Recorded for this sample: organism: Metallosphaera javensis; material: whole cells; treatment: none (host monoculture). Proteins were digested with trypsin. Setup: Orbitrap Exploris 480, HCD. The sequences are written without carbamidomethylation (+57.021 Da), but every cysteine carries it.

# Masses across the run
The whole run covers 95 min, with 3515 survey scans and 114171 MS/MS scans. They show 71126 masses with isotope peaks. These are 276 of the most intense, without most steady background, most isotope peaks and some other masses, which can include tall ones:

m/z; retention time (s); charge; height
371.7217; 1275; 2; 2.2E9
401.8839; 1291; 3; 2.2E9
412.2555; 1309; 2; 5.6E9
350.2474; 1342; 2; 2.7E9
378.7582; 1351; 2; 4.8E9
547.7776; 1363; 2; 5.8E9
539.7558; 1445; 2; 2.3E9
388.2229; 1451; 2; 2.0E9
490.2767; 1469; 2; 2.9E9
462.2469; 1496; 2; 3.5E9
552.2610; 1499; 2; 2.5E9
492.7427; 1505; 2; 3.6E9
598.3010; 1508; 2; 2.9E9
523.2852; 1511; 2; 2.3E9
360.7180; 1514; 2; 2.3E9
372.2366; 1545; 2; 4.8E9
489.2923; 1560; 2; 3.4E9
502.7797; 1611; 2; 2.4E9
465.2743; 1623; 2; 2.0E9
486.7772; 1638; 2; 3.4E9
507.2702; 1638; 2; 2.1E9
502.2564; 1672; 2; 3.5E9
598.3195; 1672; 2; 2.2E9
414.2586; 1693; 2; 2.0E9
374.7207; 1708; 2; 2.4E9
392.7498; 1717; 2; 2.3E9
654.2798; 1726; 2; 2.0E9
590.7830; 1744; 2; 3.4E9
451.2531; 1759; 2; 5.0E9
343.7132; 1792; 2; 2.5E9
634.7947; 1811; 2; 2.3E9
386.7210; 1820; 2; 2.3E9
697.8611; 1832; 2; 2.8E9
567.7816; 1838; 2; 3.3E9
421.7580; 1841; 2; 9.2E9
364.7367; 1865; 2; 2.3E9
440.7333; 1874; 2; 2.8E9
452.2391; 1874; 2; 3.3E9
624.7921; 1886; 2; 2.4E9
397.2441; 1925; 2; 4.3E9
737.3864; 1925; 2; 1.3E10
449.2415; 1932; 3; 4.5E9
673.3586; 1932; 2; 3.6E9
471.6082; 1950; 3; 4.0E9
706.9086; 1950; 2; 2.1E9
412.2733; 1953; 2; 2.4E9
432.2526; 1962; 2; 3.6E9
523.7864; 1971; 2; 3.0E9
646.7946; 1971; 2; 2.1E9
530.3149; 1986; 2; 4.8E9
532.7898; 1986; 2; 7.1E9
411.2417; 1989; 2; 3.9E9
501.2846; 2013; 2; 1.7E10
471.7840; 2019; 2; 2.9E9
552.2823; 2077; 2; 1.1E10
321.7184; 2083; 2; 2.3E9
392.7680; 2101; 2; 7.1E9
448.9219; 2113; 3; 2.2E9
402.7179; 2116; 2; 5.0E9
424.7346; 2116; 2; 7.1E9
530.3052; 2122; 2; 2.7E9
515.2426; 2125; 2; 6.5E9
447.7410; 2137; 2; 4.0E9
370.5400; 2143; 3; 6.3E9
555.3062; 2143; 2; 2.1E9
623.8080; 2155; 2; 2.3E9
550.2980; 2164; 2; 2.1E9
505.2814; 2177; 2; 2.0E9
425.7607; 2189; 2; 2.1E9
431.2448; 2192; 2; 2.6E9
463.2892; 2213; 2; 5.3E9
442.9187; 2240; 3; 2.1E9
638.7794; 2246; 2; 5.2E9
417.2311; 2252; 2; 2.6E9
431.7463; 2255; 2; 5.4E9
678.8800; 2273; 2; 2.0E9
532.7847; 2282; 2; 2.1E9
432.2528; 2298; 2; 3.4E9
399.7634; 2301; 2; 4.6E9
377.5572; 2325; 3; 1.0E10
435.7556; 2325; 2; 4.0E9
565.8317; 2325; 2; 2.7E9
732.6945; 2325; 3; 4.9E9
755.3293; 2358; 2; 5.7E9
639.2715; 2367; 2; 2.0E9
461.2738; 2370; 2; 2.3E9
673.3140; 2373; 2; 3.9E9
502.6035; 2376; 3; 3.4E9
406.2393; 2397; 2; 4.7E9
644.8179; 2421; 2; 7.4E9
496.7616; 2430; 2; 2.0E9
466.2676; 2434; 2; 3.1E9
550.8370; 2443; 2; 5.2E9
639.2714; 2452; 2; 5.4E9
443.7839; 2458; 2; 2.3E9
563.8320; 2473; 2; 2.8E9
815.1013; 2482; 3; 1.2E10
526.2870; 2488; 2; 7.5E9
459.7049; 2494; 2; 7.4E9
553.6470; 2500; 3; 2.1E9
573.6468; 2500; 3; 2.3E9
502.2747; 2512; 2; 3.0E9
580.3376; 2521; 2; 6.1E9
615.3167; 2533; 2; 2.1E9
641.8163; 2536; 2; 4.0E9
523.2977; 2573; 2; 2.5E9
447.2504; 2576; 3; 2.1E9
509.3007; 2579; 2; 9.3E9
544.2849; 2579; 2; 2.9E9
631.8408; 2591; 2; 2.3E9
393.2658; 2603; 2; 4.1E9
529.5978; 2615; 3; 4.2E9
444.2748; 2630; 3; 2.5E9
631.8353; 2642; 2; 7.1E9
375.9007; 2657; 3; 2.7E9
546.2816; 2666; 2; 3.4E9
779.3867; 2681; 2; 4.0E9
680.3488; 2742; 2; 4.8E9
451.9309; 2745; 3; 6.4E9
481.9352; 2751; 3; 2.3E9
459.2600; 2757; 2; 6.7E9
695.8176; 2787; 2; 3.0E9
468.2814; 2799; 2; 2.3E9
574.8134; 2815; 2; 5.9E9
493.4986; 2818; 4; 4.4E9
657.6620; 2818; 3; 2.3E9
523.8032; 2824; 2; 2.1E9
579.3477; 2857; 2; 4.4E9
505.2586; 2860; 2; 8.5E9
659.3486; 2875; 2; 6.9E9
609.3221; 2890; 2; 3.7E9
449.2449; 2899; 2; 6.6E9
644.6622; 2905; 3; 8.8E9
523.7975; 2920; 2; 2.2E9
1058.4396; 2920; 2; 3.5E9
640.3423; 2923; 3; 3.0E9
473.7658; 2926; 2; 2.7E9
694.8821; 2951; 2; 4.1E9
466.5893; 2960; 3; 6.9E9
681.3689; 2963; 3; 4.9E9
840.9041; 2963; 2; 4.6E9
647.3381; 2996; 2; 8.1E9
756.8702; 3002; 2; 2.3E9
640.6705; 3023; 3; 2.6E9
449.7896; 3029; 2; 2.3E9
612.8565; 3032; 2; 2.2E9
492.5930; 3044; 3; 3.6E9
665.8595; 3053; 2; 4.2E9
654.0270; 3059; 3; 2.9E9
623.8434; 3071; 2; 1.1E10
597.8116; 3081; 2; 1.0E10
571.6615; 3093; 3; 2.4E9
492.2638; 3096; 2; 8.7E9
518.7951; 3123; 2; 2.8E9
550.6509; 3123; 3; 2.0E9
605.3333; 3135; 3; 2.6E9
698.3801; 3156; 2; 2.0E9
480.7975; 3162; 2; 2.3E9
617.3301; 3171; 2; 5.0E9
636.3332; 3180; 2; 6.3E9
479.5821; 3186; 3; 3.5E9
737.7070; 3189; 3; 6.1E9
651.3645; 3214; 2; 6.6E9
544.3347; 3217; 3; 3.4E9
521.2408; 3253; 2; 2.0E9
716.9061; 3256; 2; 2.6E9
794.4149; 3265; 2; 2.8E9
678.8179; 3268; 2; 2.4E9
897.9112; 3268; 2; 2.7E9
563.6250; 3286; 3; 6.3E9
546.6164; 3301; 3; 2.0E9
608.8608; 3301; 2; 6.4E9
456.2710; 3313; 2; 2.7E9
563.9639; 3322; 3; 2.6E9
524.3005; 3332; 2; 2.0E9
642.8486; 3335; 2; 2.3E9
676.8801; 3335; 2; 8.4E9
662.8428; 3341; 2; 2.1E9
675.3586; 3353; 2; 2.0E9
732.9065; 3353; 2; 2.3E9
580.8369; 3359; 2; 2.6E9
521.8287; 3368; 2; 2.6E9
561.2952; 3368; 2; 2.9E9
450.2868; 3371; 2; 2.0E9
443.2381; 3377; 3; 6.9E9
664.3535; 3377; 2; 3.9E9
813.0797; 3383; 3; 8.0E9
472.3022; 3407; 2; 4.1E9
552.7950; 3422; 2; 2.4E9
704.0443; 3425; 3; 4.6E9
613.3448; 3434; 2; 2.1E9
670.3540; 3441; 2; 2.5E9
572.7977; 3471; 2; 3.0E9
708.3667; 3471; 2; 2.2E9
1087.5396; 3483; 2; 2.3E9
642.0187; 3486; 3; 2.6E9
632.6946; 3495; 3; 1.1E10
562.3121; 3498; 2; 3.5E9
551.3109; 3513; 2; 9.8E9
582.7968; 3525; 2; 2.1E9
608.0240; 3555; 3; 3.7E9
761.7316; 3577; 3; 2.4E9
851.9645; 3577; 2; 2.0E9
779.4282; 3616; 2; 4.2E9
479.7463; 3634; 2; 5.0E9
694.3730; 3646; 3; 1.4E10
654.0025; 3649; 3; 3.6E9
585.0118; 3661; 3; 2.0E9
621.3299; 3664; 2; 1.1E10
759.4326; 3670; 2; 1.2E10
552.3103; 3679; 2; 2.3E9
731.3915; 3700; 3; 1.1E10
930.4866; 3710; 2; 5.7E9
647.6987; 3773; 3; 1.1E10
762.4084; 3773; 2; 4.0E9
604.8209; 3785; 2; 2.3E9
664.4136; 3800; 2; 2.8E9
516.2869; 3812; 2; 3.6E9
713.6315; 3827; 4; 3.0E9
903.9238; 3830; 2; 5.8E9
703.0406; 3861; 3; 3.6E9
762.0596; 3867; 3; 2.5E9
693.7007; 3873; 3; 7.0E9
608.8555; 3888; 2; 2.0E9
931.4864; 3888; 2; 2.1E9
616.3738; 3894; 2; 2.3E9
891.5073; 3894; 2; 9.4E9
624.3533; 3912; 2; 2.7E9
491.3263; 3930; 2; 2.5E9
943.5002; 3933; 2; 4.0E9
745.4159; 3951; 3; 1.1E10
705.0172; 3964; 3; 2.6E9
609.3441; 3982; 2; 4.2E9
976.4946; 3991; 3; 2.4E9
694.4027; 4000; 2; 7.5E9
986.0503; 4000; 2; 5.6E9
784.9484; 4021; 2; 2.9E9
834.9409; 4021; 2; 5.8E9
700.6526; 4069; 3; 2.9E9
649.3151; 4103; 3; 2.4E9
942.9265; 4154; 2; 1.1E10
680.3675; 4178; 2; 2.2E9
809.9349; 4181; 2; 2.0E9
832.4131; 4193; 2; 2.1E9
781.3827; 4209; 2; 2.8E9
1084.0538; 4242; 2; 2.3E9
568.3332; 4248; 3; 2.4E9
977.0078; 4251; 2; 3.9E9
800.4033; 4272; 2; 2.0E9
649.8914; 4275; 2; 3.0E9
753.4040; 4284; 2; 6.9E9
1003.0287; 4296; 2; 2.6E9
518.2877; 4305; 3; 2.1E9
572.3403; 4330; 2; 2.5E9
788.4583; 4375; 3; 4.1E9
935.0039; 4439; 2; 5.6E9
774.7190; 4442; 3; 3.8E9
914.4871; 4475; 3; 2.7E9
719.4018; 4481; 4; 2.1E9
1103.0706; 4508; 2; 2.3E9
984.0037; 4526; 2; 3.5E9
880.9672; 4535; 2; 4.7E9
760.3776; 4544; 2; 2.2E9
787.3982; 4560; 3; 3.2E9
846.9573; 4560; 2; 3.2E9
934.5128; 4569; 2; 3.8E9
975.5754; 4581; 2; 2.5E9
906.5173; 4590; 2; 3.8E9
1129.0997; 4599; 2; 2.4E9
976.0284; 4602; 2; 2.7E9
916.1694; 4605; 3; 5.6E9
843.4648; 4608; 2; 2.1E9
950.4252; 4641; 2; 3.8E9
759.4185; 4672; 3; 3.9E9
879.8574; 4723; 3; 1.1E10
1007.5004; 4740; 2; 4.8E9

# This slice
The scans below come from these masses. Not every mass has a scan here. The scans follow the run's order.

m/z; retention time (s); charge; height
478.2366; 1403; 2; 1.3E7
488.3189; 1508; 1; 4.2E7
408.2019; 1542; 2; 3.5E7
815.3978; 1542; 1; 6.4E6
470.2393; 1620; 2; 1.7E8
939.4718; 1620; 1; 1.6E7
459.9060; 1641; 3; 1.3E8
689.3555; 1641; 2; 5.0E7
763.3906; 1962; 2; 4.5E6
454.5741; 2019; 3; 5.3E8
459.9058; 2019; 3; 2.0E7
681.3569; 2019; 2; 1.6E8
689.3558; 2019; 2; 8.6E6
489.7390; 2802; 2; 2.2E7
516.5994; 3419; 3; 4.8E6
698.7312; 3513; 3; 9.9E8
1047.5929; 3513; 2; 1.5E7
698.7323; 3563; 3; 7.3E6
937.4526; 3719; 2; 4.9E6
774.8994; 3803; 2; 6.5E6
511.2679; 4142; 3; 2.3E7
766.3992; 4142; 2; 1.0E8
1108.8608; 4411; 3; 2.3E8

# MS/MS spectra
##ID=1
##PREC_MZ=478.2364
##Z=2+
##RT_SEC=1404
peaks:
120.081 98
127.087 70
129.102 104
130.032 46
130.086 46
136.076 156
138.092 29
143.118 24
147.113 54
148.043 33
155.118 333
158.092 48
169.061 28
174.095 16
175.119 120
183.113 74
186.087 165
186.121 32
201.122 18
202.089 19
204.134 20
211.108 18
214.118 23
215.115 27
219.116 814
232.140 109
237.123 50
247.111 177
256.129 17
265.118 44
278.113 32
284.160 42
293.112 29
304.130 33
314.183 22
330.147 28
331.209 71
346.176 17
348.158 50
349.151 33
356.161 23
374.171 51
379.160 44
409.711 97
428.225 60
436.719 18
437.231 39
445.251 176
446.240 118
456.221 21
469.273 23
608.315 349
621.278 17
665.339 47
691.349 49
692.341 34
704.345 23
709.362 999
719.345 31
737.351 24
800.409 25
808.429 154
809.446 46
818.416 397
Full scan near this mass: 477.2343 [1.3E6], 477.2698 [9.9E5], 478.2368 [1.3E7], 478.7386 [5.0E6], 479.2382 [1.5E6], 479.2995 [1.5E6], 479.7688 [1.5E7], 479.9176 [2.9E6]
Match: M(+15.99)VTYNVGR [confident, 99%]
Peak assignments: 175.12 = y1 +R, 232.14 = y2 +G, 331.21 = y3 +V, 445.25 = y4 +N, 608.32 = y5 +Y, 709.36 = y6 +T, 808.43 = y7 +V, 247.11 = b2 +M(+15.99)V, 348.16 = b3 +T, 158.09 = y1-NH3, 215.12 = y2-NH3, 314.18 = y3-NH3, 428.23 = y4-NH3, 691.35 = y6-H2O, 692.34 = y6-NH3, 346.18 = y6-H2O++, 183.11 = b2-CH4SO, 284.16 = b3-CH4SO, 330.15 = b3-H2O, 219.12 = a2, 446.24 = parent-CH4SO++, 201.12 = internal VT, 214.12 = internal NV, 237.12 = internal TY-CO, 265.12 = internal TY, 278.11 = internal YN, 379.16 = internal TYN, 136.08 = Imm-Y

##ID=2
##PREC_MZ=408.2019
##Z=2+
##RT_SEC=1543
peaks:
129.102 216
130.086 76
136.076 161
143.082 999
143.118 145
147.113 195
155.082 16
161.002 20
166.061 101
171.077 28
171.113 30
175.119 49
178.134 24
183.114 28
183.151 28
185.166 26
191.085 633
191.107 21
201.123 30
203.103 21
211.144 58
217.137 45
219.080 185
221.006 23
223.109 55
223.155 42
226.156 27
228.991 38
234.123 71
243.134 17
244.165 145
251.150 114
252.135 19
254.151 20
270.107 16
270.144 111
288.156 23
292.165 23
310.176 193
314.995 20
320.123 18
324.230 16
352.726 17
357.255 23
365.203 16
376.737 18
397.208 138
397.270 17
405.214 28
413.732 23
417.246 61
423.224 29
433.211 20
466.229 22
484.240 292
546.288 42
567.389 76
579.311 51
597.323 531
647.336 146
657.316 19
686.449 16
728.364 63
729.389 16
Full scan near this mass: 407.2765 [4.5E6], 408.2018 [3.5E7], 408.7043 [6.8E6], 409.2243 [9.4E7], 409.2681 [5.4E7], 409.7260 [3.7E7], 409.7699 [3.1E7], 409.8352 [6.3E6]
Match: SMLSSYK [confident, 99%]
Peak assignments: 147.11 = y1 +K, 310.18 = y2 +Y, 397.21 = y3 +S, 484.24 = y4 +S, 597.32 = y5 +L, 728.36 = y6 +M, 219.08 = b2 +SM, 129.10 = y1-H2O, 130.09 = y1-NH3, 292.17 = y2-H2O, 466.23 = y4-H2O, 579.31 = y5-H2O, 191.09 = a2, 183.11 = internal LS-H2O, 201.12 = internal LS, 270.14 = internal LSS-H2O, 288.16 = internal LSS, 136.08 = Imm-Y

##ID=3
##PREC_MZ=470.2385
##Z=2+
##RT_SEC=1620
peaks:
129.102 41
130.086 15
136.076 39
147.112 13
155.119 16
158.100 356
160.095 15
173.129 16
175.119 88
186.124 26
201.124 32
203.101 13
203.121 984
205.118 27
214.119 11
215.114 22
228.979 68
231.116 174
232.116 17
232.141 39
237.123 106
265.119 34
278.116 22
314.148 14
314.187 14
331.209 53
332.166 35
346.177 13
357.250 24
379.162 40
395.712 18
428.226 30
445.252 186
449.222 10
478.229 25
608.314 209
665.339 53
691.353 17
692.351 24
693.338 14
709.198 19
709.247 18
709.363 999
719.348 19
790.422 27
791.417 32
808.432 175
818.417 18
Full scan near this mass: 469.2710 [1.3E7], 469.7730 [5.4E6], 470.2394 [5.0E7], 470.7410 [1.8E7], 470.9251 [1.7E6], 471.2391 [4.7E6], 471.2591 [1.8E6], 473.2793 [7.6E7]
Against scan 1, this peptide measures about 16.00 Da lighter. Shared peaks include scan 1's y1, y2, y3, y4, y5, y6 and y7. Shifted by that mass: that scan's b2 to 231.12, b3 to 332.17.
Match: MVTYNVGR [confident, 99%]
Peak assignments: 175.12 = y1 +R, 232.14 = y2 +G, 331.21 = y3 +V, 445.25 = y4 +N, 608.31 = y5 +Y, 709.36 = y6 +T, 808.43 = y7 +V, 231.12 = b2 +MV, 332.17 = b3 +T, 215.11 = y2-NH3, 428.23 = y4-NH3, 691.35 = y6-H2O, 346.18 = y6-H2O++, 790.42 = y7-H2O, 395.71 = y7-H2O++, 203.12 = a2, 173.13 = internal VT-CO, 186.12 = internal NV-CO, 201.12 = internal VT, 214.12 = internal NV, 237.12 = internal TY-CO, 265.12 = internal TY, 278.12 = internal YN, 379.16 = internal TYN, 478.23 = internal VTYN, 136.08 = Imm-Y

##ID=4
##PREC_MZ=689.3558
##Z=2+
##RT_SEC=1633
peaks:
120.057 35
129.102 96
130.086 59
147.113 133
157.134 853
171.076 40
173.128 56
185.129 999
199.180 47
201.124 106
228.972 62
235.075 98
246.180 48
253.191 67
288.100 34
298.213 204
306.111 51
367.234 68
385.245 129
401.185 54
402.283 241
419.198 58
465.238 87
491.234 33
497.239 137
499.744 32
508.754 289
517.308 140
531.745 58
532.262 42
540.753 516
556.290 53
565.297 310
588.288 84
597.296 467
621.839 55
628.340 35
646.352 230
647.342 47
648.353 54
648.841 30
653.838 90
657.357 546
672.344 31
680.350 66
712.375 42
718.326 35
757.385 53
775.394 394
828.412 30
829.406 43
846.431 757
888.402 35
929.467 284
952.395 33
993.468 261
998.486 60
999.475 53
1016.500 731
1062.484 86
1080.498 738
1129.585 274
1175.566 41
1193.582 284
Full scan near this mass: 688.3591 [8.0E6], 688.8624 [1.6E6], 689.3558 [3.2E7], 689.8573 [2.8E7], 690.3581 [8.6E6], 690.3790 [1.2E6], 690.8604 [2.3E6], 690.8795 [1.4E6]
Match: ALLSM(+15.99)AEEDRVK [confident, 99%]
Peak assignments: 147.11 = y1 +K, 246.18 = y2 +V, 402.28 = y3 +R, 517.31 = y4 +D, 646.35 = y5 +E, 775.39 = y6 +E, 846.43 = y7 +A, 993.47 = y8 +M(+15.99), 497.24 = y8++, 1080.50 = y9 +S, 540.75 = y9++, 1193.58 = y10 +L, 597.30 = y10++, 653.84 = y11++ +L, 185.13 = b2 +AL, 298.21 = b3 +L, 385.25 = b4 +S, 129.10 = y1-H2O, 130.09 = y1-NH3, 628.34 = y5-H2O, 757.39 = y6-H2O, 829.41 = y7-NH3, 929.47 = y8-CH4SO, 465.24 = y8-CH4SO++, 1016.50 = y9-CH4SO, 1062.48 = y9-H2O, 508.75 = y9-CH4SO++, 531.75 = y9-H2O++, 1129.59 = y10-CH4SO, 1175.57 = y10-H2O, 565.30 = y10-CH4SO++, 588.29 = y10-H2O++, 621.84 = y11-CH4SO++, 367.23 = b4-H2O, 157.13 = a2, 657.36 = parent-CH4SO++, 680.35 = parent-H2O++, 173.13 = internal LS-CO, 201.12 = internal LS, 235.08 = internal SM(+15.99), 288.10 = internal SM(+15.99)A-H2O, 306.11 = internal SM(+15.99)A, 419.20 = internal LSM(+15.99)A

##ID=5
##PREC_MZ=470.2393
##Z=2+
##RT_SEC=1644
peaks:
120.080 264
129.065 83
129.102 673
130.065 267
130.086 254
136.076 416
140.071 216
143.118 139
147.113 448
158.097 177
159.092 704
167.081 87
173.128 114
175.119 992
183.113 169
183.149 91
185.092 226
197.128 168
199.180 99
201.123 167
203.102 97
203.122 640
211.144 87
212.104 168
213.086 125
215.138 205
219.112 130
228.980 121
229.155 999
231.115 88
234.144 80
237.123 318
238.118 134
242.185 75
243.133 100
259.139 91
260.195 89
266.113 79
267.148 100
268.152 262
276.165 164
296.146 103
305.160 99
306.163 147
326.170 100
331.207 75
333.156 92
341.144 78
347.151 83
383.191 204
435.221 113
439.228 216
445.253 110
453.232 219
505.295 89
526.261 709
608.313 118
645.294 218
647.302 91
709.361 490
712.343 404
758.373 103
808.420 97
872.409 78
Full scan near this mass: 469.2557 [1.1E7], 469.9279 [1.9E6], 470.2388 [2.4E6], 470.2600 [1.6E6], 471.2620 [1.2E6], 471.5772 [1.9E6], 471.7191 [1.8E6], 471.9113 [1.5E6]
The same precursor as scan 3 and at about the same time. Shared peaks include that scan's b2, y1, y3, y4, y5, y6 and y7.
Match: MVTYNVGR [confident, 99%]
Peak assignments: 175.12 = y1 +R, 331.21 = y3 +VG, 445.25 = y4 +N, 608.31 = y5 +Y, 709.36 = y6 +T, 808.42 = y7 +V, 231.12 = b2 +MV, 296.15 = y5-NH3++, 203.12 = a2, 136.08 = Imm-Y

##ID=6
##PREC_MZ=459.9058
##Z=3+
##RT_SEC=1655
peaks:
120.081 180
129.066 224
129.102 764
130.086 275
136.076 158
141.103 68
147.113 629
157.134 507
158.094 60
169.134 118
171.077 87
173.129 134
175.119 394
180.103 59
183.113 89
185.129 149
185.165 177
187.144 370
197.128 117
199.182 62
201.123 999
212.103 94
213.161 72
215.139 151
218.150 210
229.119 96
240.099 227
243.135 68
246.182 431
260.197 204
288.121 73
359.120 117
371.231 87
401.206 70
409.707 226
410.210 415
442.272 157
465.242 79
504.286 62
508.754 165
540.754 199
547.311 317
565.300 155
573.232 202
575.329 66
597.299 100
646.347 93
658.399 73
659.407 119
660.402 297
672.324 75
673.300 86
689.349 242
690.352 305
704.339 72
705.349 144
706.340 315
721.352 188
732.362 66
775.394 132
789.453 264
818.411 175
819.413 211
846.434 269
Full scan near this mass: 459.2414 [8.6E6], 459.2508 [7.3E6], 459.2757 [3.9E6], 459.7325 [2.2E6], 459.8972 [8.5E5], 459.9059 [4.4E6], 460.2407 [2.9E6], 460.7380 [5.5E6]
The same neutral mass as scan 4, in a different charge state and at about the same time. Recurring here: that scan's b2, y1, y2, y5, y6, y7, y9++ and y10++.
Match: ALLSM(+15.99)AEEDRVK [confident, 99%]
Peak assignments: 147.11 = y1 +K, 246.18 = y2 +V, 646.35 = y5 +EDR, 775.39 = y6 +E, 846.43 = y7 +A, 540.75 = y9++ +SM(+15.99), 597.30 = y10++ +L, 185.13 = b2 +AL, 732.36 = b7, 129.10 = y1-H2O, 130.09 = y1-NH3, 508.75 = y9-CH4SO++, 565.30 = y10-CH4SO++, 157.13 = a2

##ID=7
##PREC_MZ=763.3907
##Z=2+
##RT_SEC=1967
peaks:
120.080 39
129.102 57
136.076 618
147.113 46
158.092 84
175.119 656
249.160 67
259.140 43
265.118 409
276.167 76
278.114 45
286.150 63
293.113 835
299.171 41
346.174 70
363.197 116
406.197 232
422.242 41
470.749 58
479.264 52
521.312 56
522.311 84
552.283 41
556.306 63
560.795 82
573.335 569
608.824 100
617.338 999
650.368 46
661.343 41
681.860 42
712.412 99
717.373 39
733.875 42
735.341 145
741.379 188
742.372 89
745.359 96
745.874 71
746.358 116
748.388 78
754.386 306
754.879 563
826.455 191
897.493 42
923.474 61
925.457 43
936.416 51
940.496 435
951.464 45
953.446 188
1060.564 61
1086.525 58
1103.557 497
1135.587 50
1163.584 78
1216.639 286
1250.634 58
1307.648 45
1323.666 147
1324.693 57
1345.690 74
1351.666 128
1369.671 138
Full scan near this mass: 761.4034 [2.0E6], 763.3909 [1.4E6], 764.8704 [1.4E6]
Match: YELYNNRPISTR [confident, 99%]
Peak assignments: 175.12 = y1 +R, 276.17 = y2 +T, 363.20 = y3 +S, 573.34 = y5 +PI, 422.24 = y7++ +NR, 479.26 = y8++ +N, 560.80 = y9++ +Y, 617.34 = y10++ +L, 681.86 = y11++ +E, 293.11 = b2 +YE, 406.20 = b3 +L, 953.45 = b7, 1163.58 = b9 +PI, 1351.67 = b11 +ST, 158.09 = y1-NH3, 259.14 = y2-NH3, 346.17 = y3-NH3, 556.31 = y5-NH3, 712.41 = y6-NH3, 826.46 = y7-NH3, 940.50 = y8-NH3, 470.75 = y8-NH3++, 1103.56 = y9-NH3, 552.28 = y9-NH3++, 1216.64 = y10-NH3, 608.82 = y10-NH3++, 1345.69 = y11-NH3, 936.42 = b7-NH3, 265.12 = a2, 925.46 = a7, 1135.59 = a9, 1323.67 = a11, 754.39 = parent-H2O++, 754.88 = parent-NH3++, 278.11 = internal YN, 136.08 = Imm-Y

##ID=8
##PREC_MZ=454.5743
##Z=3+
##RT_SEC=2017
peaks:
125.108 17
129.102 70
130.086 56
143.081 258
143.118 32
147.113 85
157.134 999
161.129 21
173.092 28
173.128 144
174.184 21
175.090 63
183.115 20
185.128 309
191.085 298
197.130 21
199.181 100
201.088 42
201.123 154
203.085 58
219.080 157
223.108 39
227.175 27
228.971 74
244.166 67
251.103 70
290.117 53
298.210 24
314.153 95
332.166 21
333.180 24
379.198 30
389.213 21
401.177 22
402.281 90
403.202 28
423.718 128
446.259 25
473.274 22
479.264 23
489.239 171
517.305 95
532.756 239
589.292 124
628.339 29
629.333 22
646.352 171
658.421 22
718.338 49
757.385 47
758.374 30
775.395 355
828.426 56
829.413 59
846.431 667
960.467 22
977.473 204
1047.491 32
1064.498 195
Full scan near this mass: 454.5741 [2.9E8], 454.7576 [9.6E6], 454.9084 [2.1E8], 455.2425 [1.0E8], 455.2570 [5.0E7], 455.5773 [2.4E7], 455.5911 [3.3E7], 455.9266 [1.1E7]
Compared with scan 6, the neutral mass is about 15.99 Da lighter. The peaks in common include scan 6's b2, y1, y5, y6 and y7. Shifted by that mass, divided by the ion's charge: that scan's y9++ to 532.76, y10++ to 589.29.
Match: ALLSMAEEDRVK [confident, 99%]
Peak assignments: 147.11 = y1 +K, 402.28 = y3 +RV, 517.31 = y4 +D, 646.35 = y5 +E, 775.40 = y6 +E, 846.43 = y7 +A, 423.72 = y7++, 977.47 = y8 +M, 489.24 = y8++, 1064.50 = y9 +S, 532.76 = y9++, 589.29 = y10++ +L, 185.13 = b2 +AL, 298.21 = b3 +L, 129.10 = y1-H2O, 130.09 = y1-NH3, 628.34 = y5-H2O, 757.39 = y6-H2O, 758.37 = y6-NH3, 379.20 = y6-H2O++, 828.43 = y7-H2O, 829.41 = y7-NH3, 157.13 = a2, 173.09 = internal AE-CO, 173.13 = internal LS-CO, 175.09 = internal MA-CO, 191.09 = internal SM-CO, 199.18 = internal LL-CO, 201.09 = internal AE, 201.12 = internal LS, 203.09 = internal MA, 219.08 = internal SM, 227.18 = internal LL, 290.12 = internal SMA, 314.15 = internal LSM-H2O, 332.17 = internal LSM, 401.18 = internal EDR, 403.20 = internal LSMA

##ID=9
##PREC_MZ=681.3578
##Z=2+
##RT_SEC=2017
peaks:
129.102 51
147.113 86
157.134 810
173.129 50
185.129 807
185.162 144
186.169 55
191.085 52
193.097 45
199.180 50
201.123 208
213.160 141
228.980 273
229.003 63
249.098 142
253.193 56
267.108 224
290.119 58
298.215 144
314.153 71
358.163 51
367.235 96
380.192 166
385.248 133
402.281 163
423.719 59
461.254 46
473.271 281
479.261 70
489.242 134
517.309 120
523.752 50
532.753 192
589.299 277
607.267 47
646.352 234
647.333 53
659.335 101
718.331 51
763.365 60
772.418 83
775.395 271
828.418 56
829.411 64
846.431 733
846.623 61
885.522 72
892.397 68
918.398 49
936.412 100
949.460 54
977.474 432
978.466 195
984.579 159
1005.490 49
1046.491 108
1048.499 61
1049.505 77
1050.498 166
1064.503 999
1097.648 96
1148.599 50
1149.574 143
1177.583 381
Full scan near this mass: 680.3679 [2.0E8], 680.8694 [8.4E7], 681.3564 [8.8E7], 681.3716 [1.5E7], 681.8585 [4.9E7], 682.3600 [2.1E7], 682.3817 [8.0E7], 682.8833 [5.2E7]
The same neutral mass as scan 8, at another charge and at about the same time. Recurring here: that scan's y6, y7, y7++, y8, y8++, y9, y9++ and y10++.
Match: ALLSMAEEDRVK [confident, 99%]
Peak assignments: 147.11 = y1 +K, 402.28 = y3 +RV, 517.31 = y4 +D, 646.35 = y5 +E, 775.40 = y6 +E, 846.43 = y7 +A, 423.72 = y7++, 977.47 = y8 +M, 489.24 = y8++, 1064.50 = y9 +S, 532.75 = y9++, 1177.58 = y10 +L, 589.30 = y10++, 185.13 = b2 +AL, 298.22 = b3 +L, 385.25 = b4 +S, 129.10 = y1-H2O, 828.42 = y7-H2O, 829.41 = y7-NH3, 1046.49 = y9-H2O, 523.75 = y9-H2O++, 367.24 = b4-H2O, 157.13 = a2, 173.13 = internal LS-CO, 201.12 = internal LS, 290.12 = internal SMA
Probable co-eluting peptide: IDEIEGVSDTER, 2+, precursor 681.82. Ions: 358.16 = b3, 607.27 = y5, 892.40 = y8, 1005.49 = y9

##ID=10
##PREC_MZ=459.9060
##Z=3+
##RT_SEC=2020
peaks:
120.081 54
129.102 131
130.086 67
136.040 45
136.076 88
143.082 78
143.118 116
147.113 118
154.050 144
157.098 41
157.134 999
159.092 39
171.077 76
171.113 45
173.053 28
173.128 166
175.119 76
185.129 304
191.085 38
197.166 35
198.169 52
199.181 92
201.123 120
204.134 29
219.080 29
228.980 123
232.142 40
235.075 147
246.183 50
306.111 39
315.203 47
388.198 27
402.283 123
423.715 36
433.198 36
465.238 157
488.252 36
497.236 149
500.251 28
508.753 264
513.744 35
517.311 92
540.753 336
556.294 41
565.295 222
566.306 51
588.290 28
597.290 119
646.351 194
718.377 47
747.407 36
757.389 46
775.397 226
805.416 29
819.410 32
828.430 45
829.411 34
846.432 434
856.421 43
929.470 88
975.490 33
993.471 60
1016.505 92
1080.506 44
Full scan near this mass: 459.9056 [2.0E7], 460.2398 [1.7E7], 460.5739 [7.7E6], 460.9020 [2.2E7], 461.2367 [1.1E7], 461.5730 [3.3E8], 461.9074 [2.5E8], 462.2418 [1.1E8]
The same precursor as scan 6, but 6 min later. Shared peaks include that scan's b2, y1, y2, y5, y6, y7, y9++ and y10++.
Match: ALLSM(+15.99)AEEDRVK [confident, 99%]
Peak assignments: 147.11 = y1 +K, 246.18 = y2 +V, 402.28 = y3 +R, 517.31 = y4 +D, 646.35 = y5 +E, 775.40 = y6 +E, 388.20 = y6++, 846.43 = y7 +A, 423.72 = y7++, 993.47 = y8 +M(+15.99), 497.24 = y8++, 1080.51 = y9 +S, 540.75 = y9++, 597.29 = y10++ +L, 185.13 = b2 +AL, 129.10 = y1-H2O, 130.09 = y1-NH3, 757.39 = y6-H2O, 828.43 = y7-H2O, 829.41 = y7-NH3, 929.47 = y8-CH4SO, 465.24 = y8-CH4SO++, 1016.51 = y9-CH4SO, 508.75 = y9-CH4SO++, 565.30 = y10-CH4SO++, 588.29 = y10-H2O++, 157.13 = a2, 173.13 = internal LS-CO, 191.09 = internal M(+15.99)A-CO, 201.12 = internal LS, 219.08 = internal M(+15.99)A, 235.08 = internal SM(+15.99), 306.11 = internal SM(+15.99)A, 500.25 = internal EDRV

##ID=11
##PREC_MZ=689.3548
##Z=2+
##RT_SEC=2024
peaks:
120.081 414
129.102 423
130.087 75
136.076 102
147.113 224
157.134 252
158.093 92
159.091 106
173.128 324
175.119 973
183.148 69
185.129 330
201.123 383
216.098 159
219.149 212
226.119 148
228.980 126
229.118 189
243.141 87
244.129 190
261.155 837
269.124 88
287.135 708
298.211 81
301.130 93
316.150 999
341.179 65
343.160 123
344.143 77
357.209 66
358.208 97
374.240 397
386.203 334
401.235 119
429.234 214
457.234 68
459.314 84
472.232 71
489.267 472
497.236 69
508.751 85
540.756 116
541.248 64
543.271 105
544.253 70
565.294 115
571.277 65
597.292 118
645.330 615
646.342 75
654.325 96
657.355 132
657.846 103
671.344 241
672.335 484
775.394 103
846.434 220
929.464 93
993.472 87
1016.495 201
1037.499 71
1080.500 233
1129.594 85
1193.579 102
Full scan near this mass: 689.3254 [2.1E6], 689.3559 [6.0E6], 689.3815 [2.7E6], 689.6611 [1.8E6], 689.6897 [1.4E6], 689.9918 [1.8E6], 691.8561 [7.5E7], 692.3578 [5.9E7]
The same neutral mass as scan 6, in a different charge state, but 6 min later. The peaks in common include that scan's b2, y1, y5, y6, y7, y9++ and y10++.
Match: ALLSM(+15.99)AEEDRVK [confident, 99%]
Peak assignments: 147.11 = y1 +K, 646.34 = y5, 775.39 = y6 +E, 846.43 = y7 +A, 993.47 = y8 +M(+15.99), 497.24 = y8++, 1080.50 = y9 +S, 540.76 = y9++, 1193.58 = y10 +L, 597.29 = y10++, 185.13 = b2 +AL, 298.21 = b3 +L, 129.10 = y1-H2O, 130.09 = y1-NH3, 929.46 = y8-CH4SO, 1016.50 = y9-CH4SO, 508.75 = y9-CH4SO++, 565.29 = y10-CH4SO++, 645.33 = y11-NH3++, 157.13 = a2, 657.36 = parent-CH4SO++

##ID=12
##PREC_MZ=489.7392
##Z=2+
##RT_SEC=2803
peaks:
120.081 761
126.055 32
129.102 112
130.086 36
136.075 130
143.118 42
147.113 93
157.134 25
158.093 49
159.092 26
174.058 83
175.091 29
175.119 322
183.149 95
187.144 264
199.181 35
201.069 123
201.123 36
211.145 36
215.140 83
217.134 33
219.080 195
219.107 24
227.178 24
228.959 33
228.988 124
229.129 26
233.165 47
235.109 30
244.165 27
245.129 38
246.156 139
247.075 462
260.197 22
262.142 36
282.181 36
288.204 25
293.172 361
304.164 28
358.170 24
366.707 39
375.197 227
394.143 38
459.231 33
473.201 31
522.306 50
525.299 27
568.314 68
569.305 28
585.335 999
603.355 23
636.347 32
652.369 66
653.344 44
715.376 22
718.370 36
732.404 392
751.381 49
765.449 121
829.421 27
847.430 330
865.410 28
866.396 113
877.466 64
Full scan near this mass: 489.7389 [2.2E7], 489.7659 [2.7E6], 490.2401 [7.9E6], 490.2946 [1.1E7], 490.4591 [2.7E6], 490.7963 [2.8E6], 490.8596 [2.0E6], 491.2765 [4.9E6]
Match: MDFPLAER [confident, 99%]
Peak assignments: 175.12 = y1 +R, 304.16 = y2 +E, 375.20 = y3 +A, 585.34 = y5 +PL, 293.17 = y5++, 732.40 = y6 +F, 366.71 = y6++, 847.43 = y7 +D, 247.08 = b2 +MD, 394.14 = b3 +F, 158.09 = y1-NH3, 358.17 = y3-NH3, 568.31 = y5-NH3, 715.38 = y6-NH3, 829.42 = y7-H2O, 219.08 = a2, 183.15 = internal PL-CO, 211.15 = internal PL, 217.13 = internal FP-CO, 245.13 = internal FP, 282.18 = internal PLA, 120.08 = Imm-F

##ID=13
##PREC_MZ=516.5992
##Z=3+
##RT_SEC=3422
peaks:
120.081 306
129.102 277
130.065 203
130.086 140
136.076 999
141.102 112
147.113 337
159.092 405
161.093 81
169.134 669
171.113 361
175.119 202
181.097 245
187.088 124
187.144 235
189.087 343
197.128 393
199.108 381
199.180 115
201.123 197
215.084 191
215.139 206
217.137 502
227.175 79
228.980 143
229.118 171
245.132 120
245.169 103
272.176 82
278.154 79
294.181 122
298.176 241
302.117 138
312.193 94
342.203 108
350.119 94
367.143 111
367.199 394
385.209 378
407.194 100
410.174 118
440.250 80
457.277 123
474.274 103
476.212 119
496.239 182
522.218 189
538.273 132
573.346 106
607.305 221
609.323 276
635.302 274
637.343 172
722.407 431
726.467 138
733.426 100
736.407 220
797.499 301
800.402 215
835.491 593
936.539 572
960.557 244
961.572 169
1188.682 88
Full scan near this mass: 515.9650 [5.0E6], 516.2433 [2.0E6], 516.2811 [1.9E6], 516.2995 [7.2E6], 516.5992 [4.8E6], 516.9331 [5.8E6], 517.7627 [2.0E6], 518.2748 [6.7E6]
Match: KYDDLIYVM(+15.99)LMK [fairly confident, 90%]; KYDDLIYVMLM(+15.99)K [doubtful, 5%]
The site of the modification is ambiguous.
Peak assignments, assuming the first: 147.11 = y1 +K, 278.15 = y2 +M, 538.27 = y4 +M(+15.99)L, 637.34 = y5 +V, 800.40 = y6 +Y, 407.19 = b3 +KYD, 522.22 = b4 +D, 635.30 = b5 +L, 129.10 = y1-H2O, 130.09 = y1-NH3, 474.27 = y4-CH4SO, 573.35 = y5-CH4SO, 736.41 = y6-CH4SO, 607.31 = a5, 136.08 = Imm-Y
Probable co-eluting peptide: LMLDLYANIRPVK, 3+, precursor 515.96. Ions: 245.13 = b2, 726.47 = y6, 797.50 = y7, 960.56 = y8, 1188.68 = y10

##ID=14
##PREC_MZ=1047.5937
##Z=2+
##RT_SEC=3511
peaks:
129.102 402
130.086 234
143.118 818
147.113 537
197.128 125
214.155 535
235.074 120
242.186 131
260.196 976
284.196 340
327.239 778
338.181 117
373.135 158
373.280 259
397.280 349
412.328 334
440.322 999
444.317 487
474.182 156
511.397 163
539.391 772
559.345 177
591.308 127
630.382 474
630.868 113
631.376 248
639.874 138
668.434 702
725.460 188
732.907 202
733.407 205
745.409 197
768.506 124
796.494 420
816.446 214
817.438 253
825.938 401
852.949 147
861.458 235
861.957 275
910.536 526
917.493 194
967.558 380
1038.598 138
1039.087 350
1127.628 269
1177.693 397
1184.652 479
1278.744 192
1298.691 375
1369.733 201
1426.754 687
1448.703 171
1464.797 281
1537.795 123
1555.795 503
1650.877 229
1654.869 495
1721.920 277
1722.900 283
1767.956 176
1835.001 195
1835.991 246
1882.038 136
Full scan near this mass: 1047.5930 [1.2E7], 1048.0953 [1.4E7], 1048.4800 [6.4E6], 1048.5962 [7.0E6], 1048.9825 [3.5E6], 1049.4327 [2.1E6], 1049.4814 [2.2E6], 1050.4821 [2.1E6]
Match: AK(+14.02)LIVEGANGPLTADADAILK [fairly confident, 90%]
Peak assignments: 147.11 = y1 +K, 260.20 = y2 +L, 373.28 = y3 +I, 444.32 = y4 +A, 559.35 = y5 +D, 630.38 = y6 +A, 745.41 = y7 +D, 816.45 = y8 +A, 917.49 = y9 +T, 1127.63 = y11 +PL, 1184.65 = y12 +G, 1298.69 = y13 +N, 1369.73 = y14 +A, 1426.75 = y15 +G, 1555.80 = y16 +E, 1654.87 = y17 +V, 1767.96 = y18 +I, 214.16 = b2 +AK(+14.02), 327.24 = b3 +L, 440.32 = b4 +I, 539.39 = b5 +V, 668.43 = b6 +E, 725.46 = b7 +G, 796.49 = b8 +A, 910.54 = b9 +N, 967.56 = b10 +G, 1177.69 = b12 +PL, 1278.74 = b13 +T, 639.87 = b13++, 1464.80 = b15 +AD, 732.91 = b15++, 1650.88 = b17 +AD, 825.94 = b17++, 1721.92 = b18 +A, 861.46 = b18++, 1835.00 = b19 +I, 129.10 = y1-H2O, 130.09 = y1-NH3, 242.19 = y2-H2O, 1537.80 = y16-H2O, 197.13 = b2-NH3, 630.87 = b13-H2O++, 852.95 = b18-NH3++, 412.33 = a4, 511.40 = a5, 1038.60 = parent-H2O++, 1039.09 = parent-NH3++, 373.14 = internal ADAD, 733.41 = b15++ isotope, 861.96 = b18++ isotope, 1835.99 = b19 isotope

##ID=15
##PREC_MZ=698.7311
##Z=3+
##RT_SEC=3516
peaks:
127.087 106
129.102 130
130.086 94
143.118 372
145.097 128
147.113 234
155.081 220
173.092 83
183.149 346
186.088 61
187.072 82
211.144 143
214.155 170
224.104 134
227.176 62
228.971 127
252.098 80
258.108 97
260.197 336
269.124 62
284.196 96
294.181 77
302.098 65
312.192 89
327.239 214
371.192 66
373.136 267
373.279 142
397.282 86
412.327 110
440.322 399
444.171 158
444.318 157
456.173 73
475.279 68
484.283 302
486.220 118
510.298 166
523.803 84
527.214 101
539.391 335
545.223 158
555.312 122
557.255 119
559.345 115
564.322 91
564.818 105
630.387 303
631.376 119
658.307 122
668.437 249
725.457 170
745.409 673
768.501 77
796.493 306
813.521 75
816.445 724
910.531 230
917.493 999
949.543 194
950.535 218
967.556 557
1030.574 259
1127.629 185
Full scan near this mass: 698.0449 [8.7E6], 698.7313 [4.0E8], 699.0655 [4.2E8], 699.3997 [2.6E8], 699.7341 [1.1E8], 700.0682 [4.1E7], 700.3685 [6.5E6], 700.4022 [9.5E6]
Same neutral mass as scan 14, in a different charge state and at about the same time. Shared peaks include that scan's y3, y4, y5, y6, y7, y8, y9 and y11.
Match: AK(+14.02)LIVEGANGPLTADADAILK [fairly confident, 90%]
Peak assignments: 147.11 = y1 +K, 260.20 = y2 +L, 373.28 = y3 +I, 444.32 = y4 +A, 559.35 = y5 +D, 630.39 = y6 +A, 745.41 = y7 +D, 816.45 = y8 +A, 917.49 = y9 +T, 1030.57 = y10 +L, 1127.63 = y11 +P, 564.32 = y11++, 214.16 = b2 +AK(+14.02), 327.24 = b3 +L, 440.32 = b4 +I, 539.39 = b5 +V, 668.44 = b6 +E, 725.46 = b7 +G, 796.49 = b8 +A, 910.53 = b9 +N, 967.56 = b10 +G, 484.28 = b10++, 129.10 = y1-H2O, 130.09 = y1-NH3, 555.31 = y11-H2O++, 949.54 = b10-H2O, 950.54 = b10-NH3, 475.28 = b10-H2O++, 523.80 = b11-H2O++, 412.33 = a4, 768.50 = a8, 127.09 = internal GP-CO, 145.10 = internal TA-CO, 155.08 = internal GP, 173.09 = internal TA, 183.15 = internal PL-CO, 186.09 = internal AN, 187.07 = internal EG, 211.14 = internal PL, 227.18 = internal LI, 258.11 = internal EGA, 269.12 = internal NGP, 294.18 = internal PLT-H2O, 302.10 = internal DAD, 312.19 = internal PLT, 371.19 = internal ADAI, 373.14 = internal ADAD, 564.82 = y11++ isotope

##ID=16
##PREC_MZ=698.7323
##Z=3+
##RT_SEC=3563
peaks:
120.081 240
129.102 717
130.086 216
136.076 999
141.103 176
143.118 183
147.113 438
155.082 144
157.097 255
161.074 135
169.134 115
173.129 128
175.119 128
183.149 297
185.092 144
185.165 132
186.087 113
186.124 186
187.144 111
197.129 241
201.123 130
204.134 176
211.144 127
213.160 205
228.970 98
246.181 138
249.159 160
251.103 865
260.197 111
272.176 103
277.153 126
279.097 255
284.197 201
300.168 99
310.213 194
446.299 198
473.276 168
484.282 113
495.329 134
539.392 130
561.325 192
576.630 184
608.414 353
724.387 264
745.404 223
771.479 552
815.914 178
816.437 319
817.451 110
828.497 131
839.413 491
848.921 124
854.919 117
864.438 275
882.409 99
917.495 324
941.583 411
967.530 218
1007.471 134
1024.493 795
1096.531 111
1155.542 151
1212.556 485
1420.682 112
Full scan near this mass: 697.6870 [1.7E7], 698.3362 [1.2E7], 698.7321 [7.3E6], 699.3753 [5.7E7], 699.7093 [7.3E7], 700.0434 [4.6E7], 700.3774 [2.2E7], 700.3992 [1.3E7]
Match: AK(+14.02)LIVEGANGPLTADADAILK [tentative, 40%]
Peak assignments: 147.11 = y1 +K, 260.20 = y2 +L, 187.14 = y3++ +I, 745.40 = y7, 917.50 = y9 +TA, 539.39 = b5, 484.28 = b10++, 129.10 = y1-H2O, 130.09 = y1-NH3, 197.13 = b2-NH3, 310.21 = b3-NH3, 724.39 = b15-NH3++

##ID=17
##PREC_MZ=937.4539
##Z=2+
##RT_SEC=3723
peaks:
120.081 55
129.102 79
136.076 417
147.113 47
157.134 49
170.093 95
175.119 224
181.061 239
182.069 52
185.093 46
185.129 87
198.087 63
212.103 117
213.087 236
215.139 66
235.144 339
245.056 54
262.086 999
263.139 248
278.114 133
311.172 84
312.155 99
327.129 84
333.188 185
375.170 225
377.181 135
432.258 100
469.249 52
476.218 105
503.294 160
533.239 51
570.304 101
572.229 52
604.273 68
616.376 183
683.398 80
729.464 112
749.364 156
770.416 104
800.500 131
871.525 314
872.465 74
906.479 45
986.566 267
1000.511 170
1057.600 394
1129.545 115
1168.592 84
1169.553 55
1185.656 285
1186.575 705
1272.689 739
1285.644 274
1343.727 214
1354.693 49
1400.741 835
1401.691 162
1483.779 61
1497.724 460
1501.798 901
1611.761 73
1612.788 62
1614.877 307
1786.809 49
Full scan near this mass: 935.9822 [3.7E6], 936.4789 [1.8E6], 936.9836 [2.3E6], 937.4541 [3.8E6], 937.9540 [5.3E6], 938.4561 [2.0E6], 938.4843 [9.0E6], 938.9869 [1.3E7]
Match: VYNPDVGEETSITFFR [confident, 99%]
Peak assignments: 175.12 = y1 +R, 570.30 = y4 +TFF, 770.42 = y6 +SI, 1000.51 = y8 +ET, 1129.55 = y9 +E, 1186.58 = y10 +G, 1285.64 = y11 +V, 1497.72 = y13 +PD, 749.36 = y13++, 1611.76 = y14 +N, 263.14 = b2 +VY, 377.18 = b3 +N, 1169.55 = y10-NH3, 572.23 = b5-NH3, 235.14 = a2, 312.16 = internal PDV, 327.13 = internal NPD, 120.08 = Imm-F, 136.08 = Imm-Y

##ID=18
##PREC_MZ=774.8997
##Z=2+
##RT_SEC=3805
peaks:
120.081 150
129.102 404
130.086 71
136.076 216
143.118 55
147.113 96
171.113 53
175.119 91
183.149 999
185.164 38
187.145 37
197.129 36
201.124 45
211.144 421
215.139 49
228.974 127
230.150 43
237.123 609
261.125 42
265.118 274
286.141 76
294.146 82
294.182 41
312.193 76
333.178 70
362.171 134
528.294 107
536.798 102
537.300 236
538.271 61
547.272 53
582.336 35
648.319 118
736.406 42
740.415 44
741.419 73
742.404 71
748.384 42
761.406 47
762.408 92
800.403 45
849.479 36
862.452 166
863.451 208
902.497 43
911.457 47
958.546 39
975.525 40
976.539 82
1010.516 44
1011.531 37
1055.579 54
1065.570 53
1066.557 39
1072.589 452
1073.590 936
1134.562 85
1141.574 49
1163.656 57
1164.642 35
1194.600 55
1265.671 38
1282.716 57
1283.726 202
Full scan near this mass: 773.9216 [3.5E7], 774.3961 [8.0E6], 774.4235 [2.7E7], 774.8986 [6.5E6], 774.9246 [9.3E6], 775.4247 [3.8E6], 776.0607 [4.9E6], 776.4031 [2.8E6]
Match: KYDDLIYVMLM(+15.99)K at M+1 [tentative, 60%]; KYDDLIYVM(+15.99)LMK at M+1 [doubtful, 5%]
The site of the modification is ambiguous.
Peak assignments, assuming the first: 147.11 = y1 +K, 294.15 = y2 +M(+15.99), 538.27 = y4 +ML, 800.40 = y6 +YV, 748.38 = b6, 911.46 = b7 +Y, 1010.52 = b8 +V, 1141.57 = b9 +M, 129.10 = y1-H2O, 130.09 = y1-NH3, 230.15 = y2-CH4SO, 736.41 = y6-CH4SO, 136.08 = Imm-Y

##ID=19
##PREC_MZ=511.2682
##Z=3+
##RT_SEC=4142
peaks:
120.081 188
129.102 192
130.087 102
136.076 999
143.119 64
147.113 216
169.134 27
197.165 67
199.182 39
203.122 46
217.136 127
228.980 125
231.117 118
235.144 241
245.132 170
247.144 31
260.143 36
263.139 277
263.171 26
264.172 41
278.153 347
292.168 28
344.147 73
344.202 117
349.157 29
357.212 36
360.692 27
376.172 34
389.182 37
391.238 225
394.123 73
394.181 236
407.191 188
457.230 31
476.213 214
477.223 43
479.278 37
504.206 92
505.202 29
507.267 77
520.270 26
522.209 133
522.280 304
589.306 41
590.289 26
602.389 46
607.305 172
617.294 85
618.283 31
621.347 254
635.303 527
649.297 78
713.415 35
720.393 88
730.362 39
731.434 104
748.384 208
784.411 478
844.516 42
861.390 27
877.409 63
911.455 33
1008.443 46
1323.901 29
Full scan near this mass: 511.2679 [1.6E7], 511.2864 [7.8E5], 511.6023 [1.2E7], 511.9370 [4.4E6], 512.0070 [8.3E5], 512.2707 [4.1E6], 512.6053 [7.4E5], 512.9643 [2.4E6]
Against scan 13, this peptide measures about 15.99 Da lighter. The peaks in common include scan 13's b3, b5, y1 and y2. Shifted by that mass: scan 13's y4 to 522.28, y5 to 621.35, y6 to 784.41.
Match: KYDDLIYVMLMK [confident, 99%]
Peak assignments: 147.11 = y1 +K, 278.15 = y2 +M, 391.24 = y3 +L, 522.28 = y4 +M, 621.35 = y5 +V, 784.41 = y6 +Y, 292.17 = b2 +KY, 407.19 = b3 +D, 635.30 = b5 +DL, 748.38 = b6 +I, 911.46 = b7 +Y, 129.10 = y1-H2O, 130.09 = y1-NH3, 260.14 = y2-H2O, 389.18 = b3-H2O, 504.21 = b4-H2O, 505.20 = b4-NH3, 617.29 = b5-H2O, 618.28 = b5-NH3, 264.17 = a2, 607.31 = a5, 720.39 = a6, 203.12 = internal VM-CO, 217.14 = internal ML-CO, 231.12 = internal VM, 235.14 = internal YV-CO, 245.13 = internal ML, 263.14 = internal YV, 344.15 = internal DDL, 344.20 = internal VML, 376.17 = internal MLM, 394.12 = internal YDD, 394.18 = internal YVM, 457.23 = internal DDLI, 507.27 = internal IYVM, 136.08 = Imm-Y

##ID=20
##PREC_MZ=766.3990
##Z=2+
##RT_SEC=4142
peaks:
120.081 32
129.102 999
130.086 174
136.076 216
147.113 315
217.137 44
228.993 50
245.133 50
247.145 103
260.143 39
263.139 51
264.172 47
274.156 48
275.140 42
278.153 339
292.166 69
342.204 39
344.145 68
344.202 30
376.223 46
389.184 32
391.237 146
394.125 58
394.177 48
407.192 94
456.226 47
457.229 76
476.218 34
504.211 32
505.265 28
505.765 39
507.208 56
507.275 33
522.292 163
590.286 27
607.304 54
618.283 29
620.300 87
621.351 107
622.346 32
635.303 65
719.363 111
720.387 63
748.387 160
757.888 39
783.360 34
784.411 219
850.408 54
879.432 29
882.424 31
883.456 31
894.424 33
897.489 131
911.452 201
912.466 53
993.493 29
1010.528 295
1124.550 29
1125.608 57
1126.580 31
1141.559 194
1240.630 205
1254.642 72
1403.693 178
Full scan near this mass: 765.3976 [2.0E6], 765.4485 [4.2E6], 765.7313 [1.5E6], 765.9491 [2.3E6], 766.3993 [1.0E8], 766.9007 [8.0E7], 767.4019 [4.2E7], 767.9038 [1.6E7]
The same neutral mass as scan 19, in a different charge state and at about the same time. Recurring here: scan 19's b5, b6, b7, y1, y2, y3, y5 and y6.
Match: KYDDLIYVMLMK [confident, 99%]
Peak assignments: 147.11 = y1 +K, 278.15 = y2 +M, 391.24 = y3 +L, 621.35 = y5 +VM, 784.41 = y6 +Y, 897.49 = y7 +I, 1125.61 = y9 +DL, 1240.63 = y10 +D, 1403.69 = y11 +Y, 292.17 = b2 +KY, 407.19 = b3 +D, 635.30 = b5 +DL, 748.39 = b6 +I, 911.45 = b7 +Y, 456.23 = b7++, 1010.53 = b8 +V, 505.77 = b8++, 1141.56 = b9 +M, 1254.64 = b10 +L, 129.10 = y1-H2O, 130.09 = y1-NH3, 260.14 = y2-H2O, 274.16 = b2-H2O, 275.14 = b2-NH3, 389.18 = b3-H2O, 504.21 = b4-H2O, 618.28 = b5-NH3, 894.42 = b7-NH3, 993.49 = b8-NH3, 264.17 = a2, 607.30 = a5, 883.46 = a7, 757.89 = parent-NH3++, 217.14 = internal ML-CO, 245.13 = internal ML, 263.14 = internal YV, 342.20 = internal DLI, 344.15 = internal DDL, 344.20 = internal VML, 376.22 = internal IYV, 394.13 = internal YDD, 394.18 = internal YVM, 457.23 = internal DDLI, 505.27 = internal DLIY, 507.21 = internal YDDL, 136.08 = Imm-Y

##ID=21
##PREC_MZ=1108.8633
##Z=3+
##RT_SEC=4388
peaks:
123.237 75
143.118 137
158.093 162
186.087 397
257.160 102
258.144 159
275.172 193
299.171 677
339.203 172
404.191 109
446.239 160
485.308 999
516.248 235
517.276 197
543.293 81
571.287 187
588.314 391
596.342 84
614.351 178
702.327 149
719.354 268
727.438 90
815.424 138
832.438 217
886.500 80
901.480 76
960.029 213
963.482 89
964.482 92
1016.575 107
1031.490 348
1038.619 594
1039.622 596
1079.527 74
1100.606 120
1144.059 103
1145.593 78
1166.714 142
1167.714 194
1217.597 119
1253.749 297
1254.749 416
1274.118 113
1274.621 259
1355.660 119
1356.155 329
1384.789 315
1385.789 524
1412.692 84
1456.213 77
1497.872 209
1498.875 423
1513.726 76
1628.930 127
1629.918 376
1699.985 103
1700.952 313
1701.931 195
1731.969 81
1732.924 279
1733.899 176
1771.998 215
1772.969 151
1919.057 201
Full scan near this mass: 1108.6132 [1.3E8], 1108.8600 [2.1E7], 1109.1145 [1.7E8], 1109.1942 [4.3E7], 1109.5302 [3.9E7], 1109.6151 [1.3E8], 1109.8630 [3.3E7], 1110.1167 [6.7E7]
Match: unknown

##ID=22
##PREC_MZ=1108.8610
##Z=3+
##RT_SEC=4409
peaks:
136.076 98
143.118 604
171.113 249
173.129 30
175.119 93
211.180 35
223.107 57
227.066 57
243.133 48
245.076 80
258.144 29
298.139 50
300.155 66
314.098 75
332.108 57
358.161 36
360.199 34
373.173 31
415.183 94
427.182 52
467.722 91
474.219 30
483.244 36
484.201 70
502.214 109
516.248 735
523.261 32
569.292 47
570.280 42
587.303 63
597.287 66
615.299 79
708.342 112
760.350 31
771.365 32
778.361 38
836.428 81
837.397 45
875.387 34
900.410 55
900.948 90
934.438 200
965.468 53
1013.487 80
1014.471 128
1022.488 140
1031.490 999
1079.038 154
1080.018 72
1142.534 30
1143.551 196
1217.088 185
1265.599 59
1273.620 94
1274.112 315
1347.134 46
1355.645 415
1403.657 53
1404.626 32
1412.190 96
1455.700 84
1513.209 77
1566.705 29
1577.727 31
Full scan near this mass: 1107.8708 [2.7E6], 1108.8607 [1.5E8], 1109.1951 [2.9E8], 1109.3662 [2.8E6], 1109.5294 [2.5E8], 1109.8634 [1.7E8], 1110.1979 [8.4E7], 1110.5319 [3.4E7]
Match: not identified

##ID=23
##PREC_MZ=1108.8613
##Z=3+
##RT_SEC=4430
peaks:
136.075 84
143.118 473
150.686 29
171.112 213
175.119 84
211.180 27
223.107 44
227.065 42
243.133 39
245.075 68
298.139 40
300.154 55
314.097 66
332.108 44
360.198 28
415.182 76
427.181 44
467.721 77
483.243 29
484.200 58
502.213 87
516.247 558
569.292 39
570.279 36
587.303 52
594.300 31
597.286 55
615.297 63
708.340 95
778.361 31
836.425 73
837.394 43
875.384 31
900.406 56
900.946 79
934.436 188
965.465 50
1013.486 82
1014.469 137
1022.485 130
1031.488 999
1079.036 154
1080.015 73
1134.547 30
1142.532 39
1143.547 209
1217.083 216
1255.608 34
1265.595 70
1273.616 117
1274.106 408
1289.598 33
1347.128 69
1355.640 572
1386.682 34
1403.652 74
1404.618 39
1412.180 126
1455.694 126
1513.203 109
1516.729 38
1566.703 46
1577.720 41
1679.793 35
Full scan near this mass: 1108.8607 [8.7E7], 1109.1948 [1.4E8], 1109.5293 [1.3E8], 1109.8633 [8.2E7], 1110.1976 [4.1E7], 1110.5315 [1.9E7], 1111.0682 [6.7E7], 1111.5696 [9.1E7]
Match: no reliable match

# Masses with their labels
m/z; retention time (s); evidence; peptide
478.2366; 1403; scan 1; M(+15.99)VTYNVGR
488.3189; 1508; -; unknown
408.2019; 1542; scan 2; SMLSSYK
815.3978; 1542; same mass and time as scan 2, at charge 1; SMLSSYK
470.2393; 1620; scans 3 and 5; MVTYNVGR
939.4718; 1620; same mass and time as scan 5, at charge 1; MVTYNVGR
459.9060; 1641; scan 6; ALLSM(+15.99)AEEDRVK
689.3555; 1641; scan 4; ALLSM(+15.99)AEEDRVK
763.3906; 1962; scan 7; YELYNNRPISTR
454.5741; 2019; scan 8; ALLSMAEEDRVK
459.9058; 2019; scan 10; ALLSM(+15.99)AEEDRVK
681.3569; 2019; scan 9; ALLSMAEEDRVK
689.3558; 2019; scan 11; ALLSM(+15.99)AEEDRVK
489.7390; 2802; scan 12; MDFPLAER
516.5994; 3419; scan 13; KYDDLIYVM(+15.99)LMK (site uncertain)
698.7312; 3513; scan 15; AK(+14.02)LIVEGANGPLTADADAILK
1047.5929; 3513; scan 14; AK(+14.02)LIVEGANGPLTADADAILK
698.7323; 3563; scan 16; AK(+14.02)LIVEGANGPLTADADAILK (only a guess)
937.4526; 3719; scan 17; VYNPDVGEETSITFFR
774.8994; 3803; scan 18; KYDDLIYVMLM(+15.99)K at M+1 (uncertain)
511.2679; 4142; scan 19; KYDDLIYVMLMK
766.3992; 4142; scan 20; KYDDLIYVMLMK
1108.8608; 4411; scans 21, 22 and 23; unknown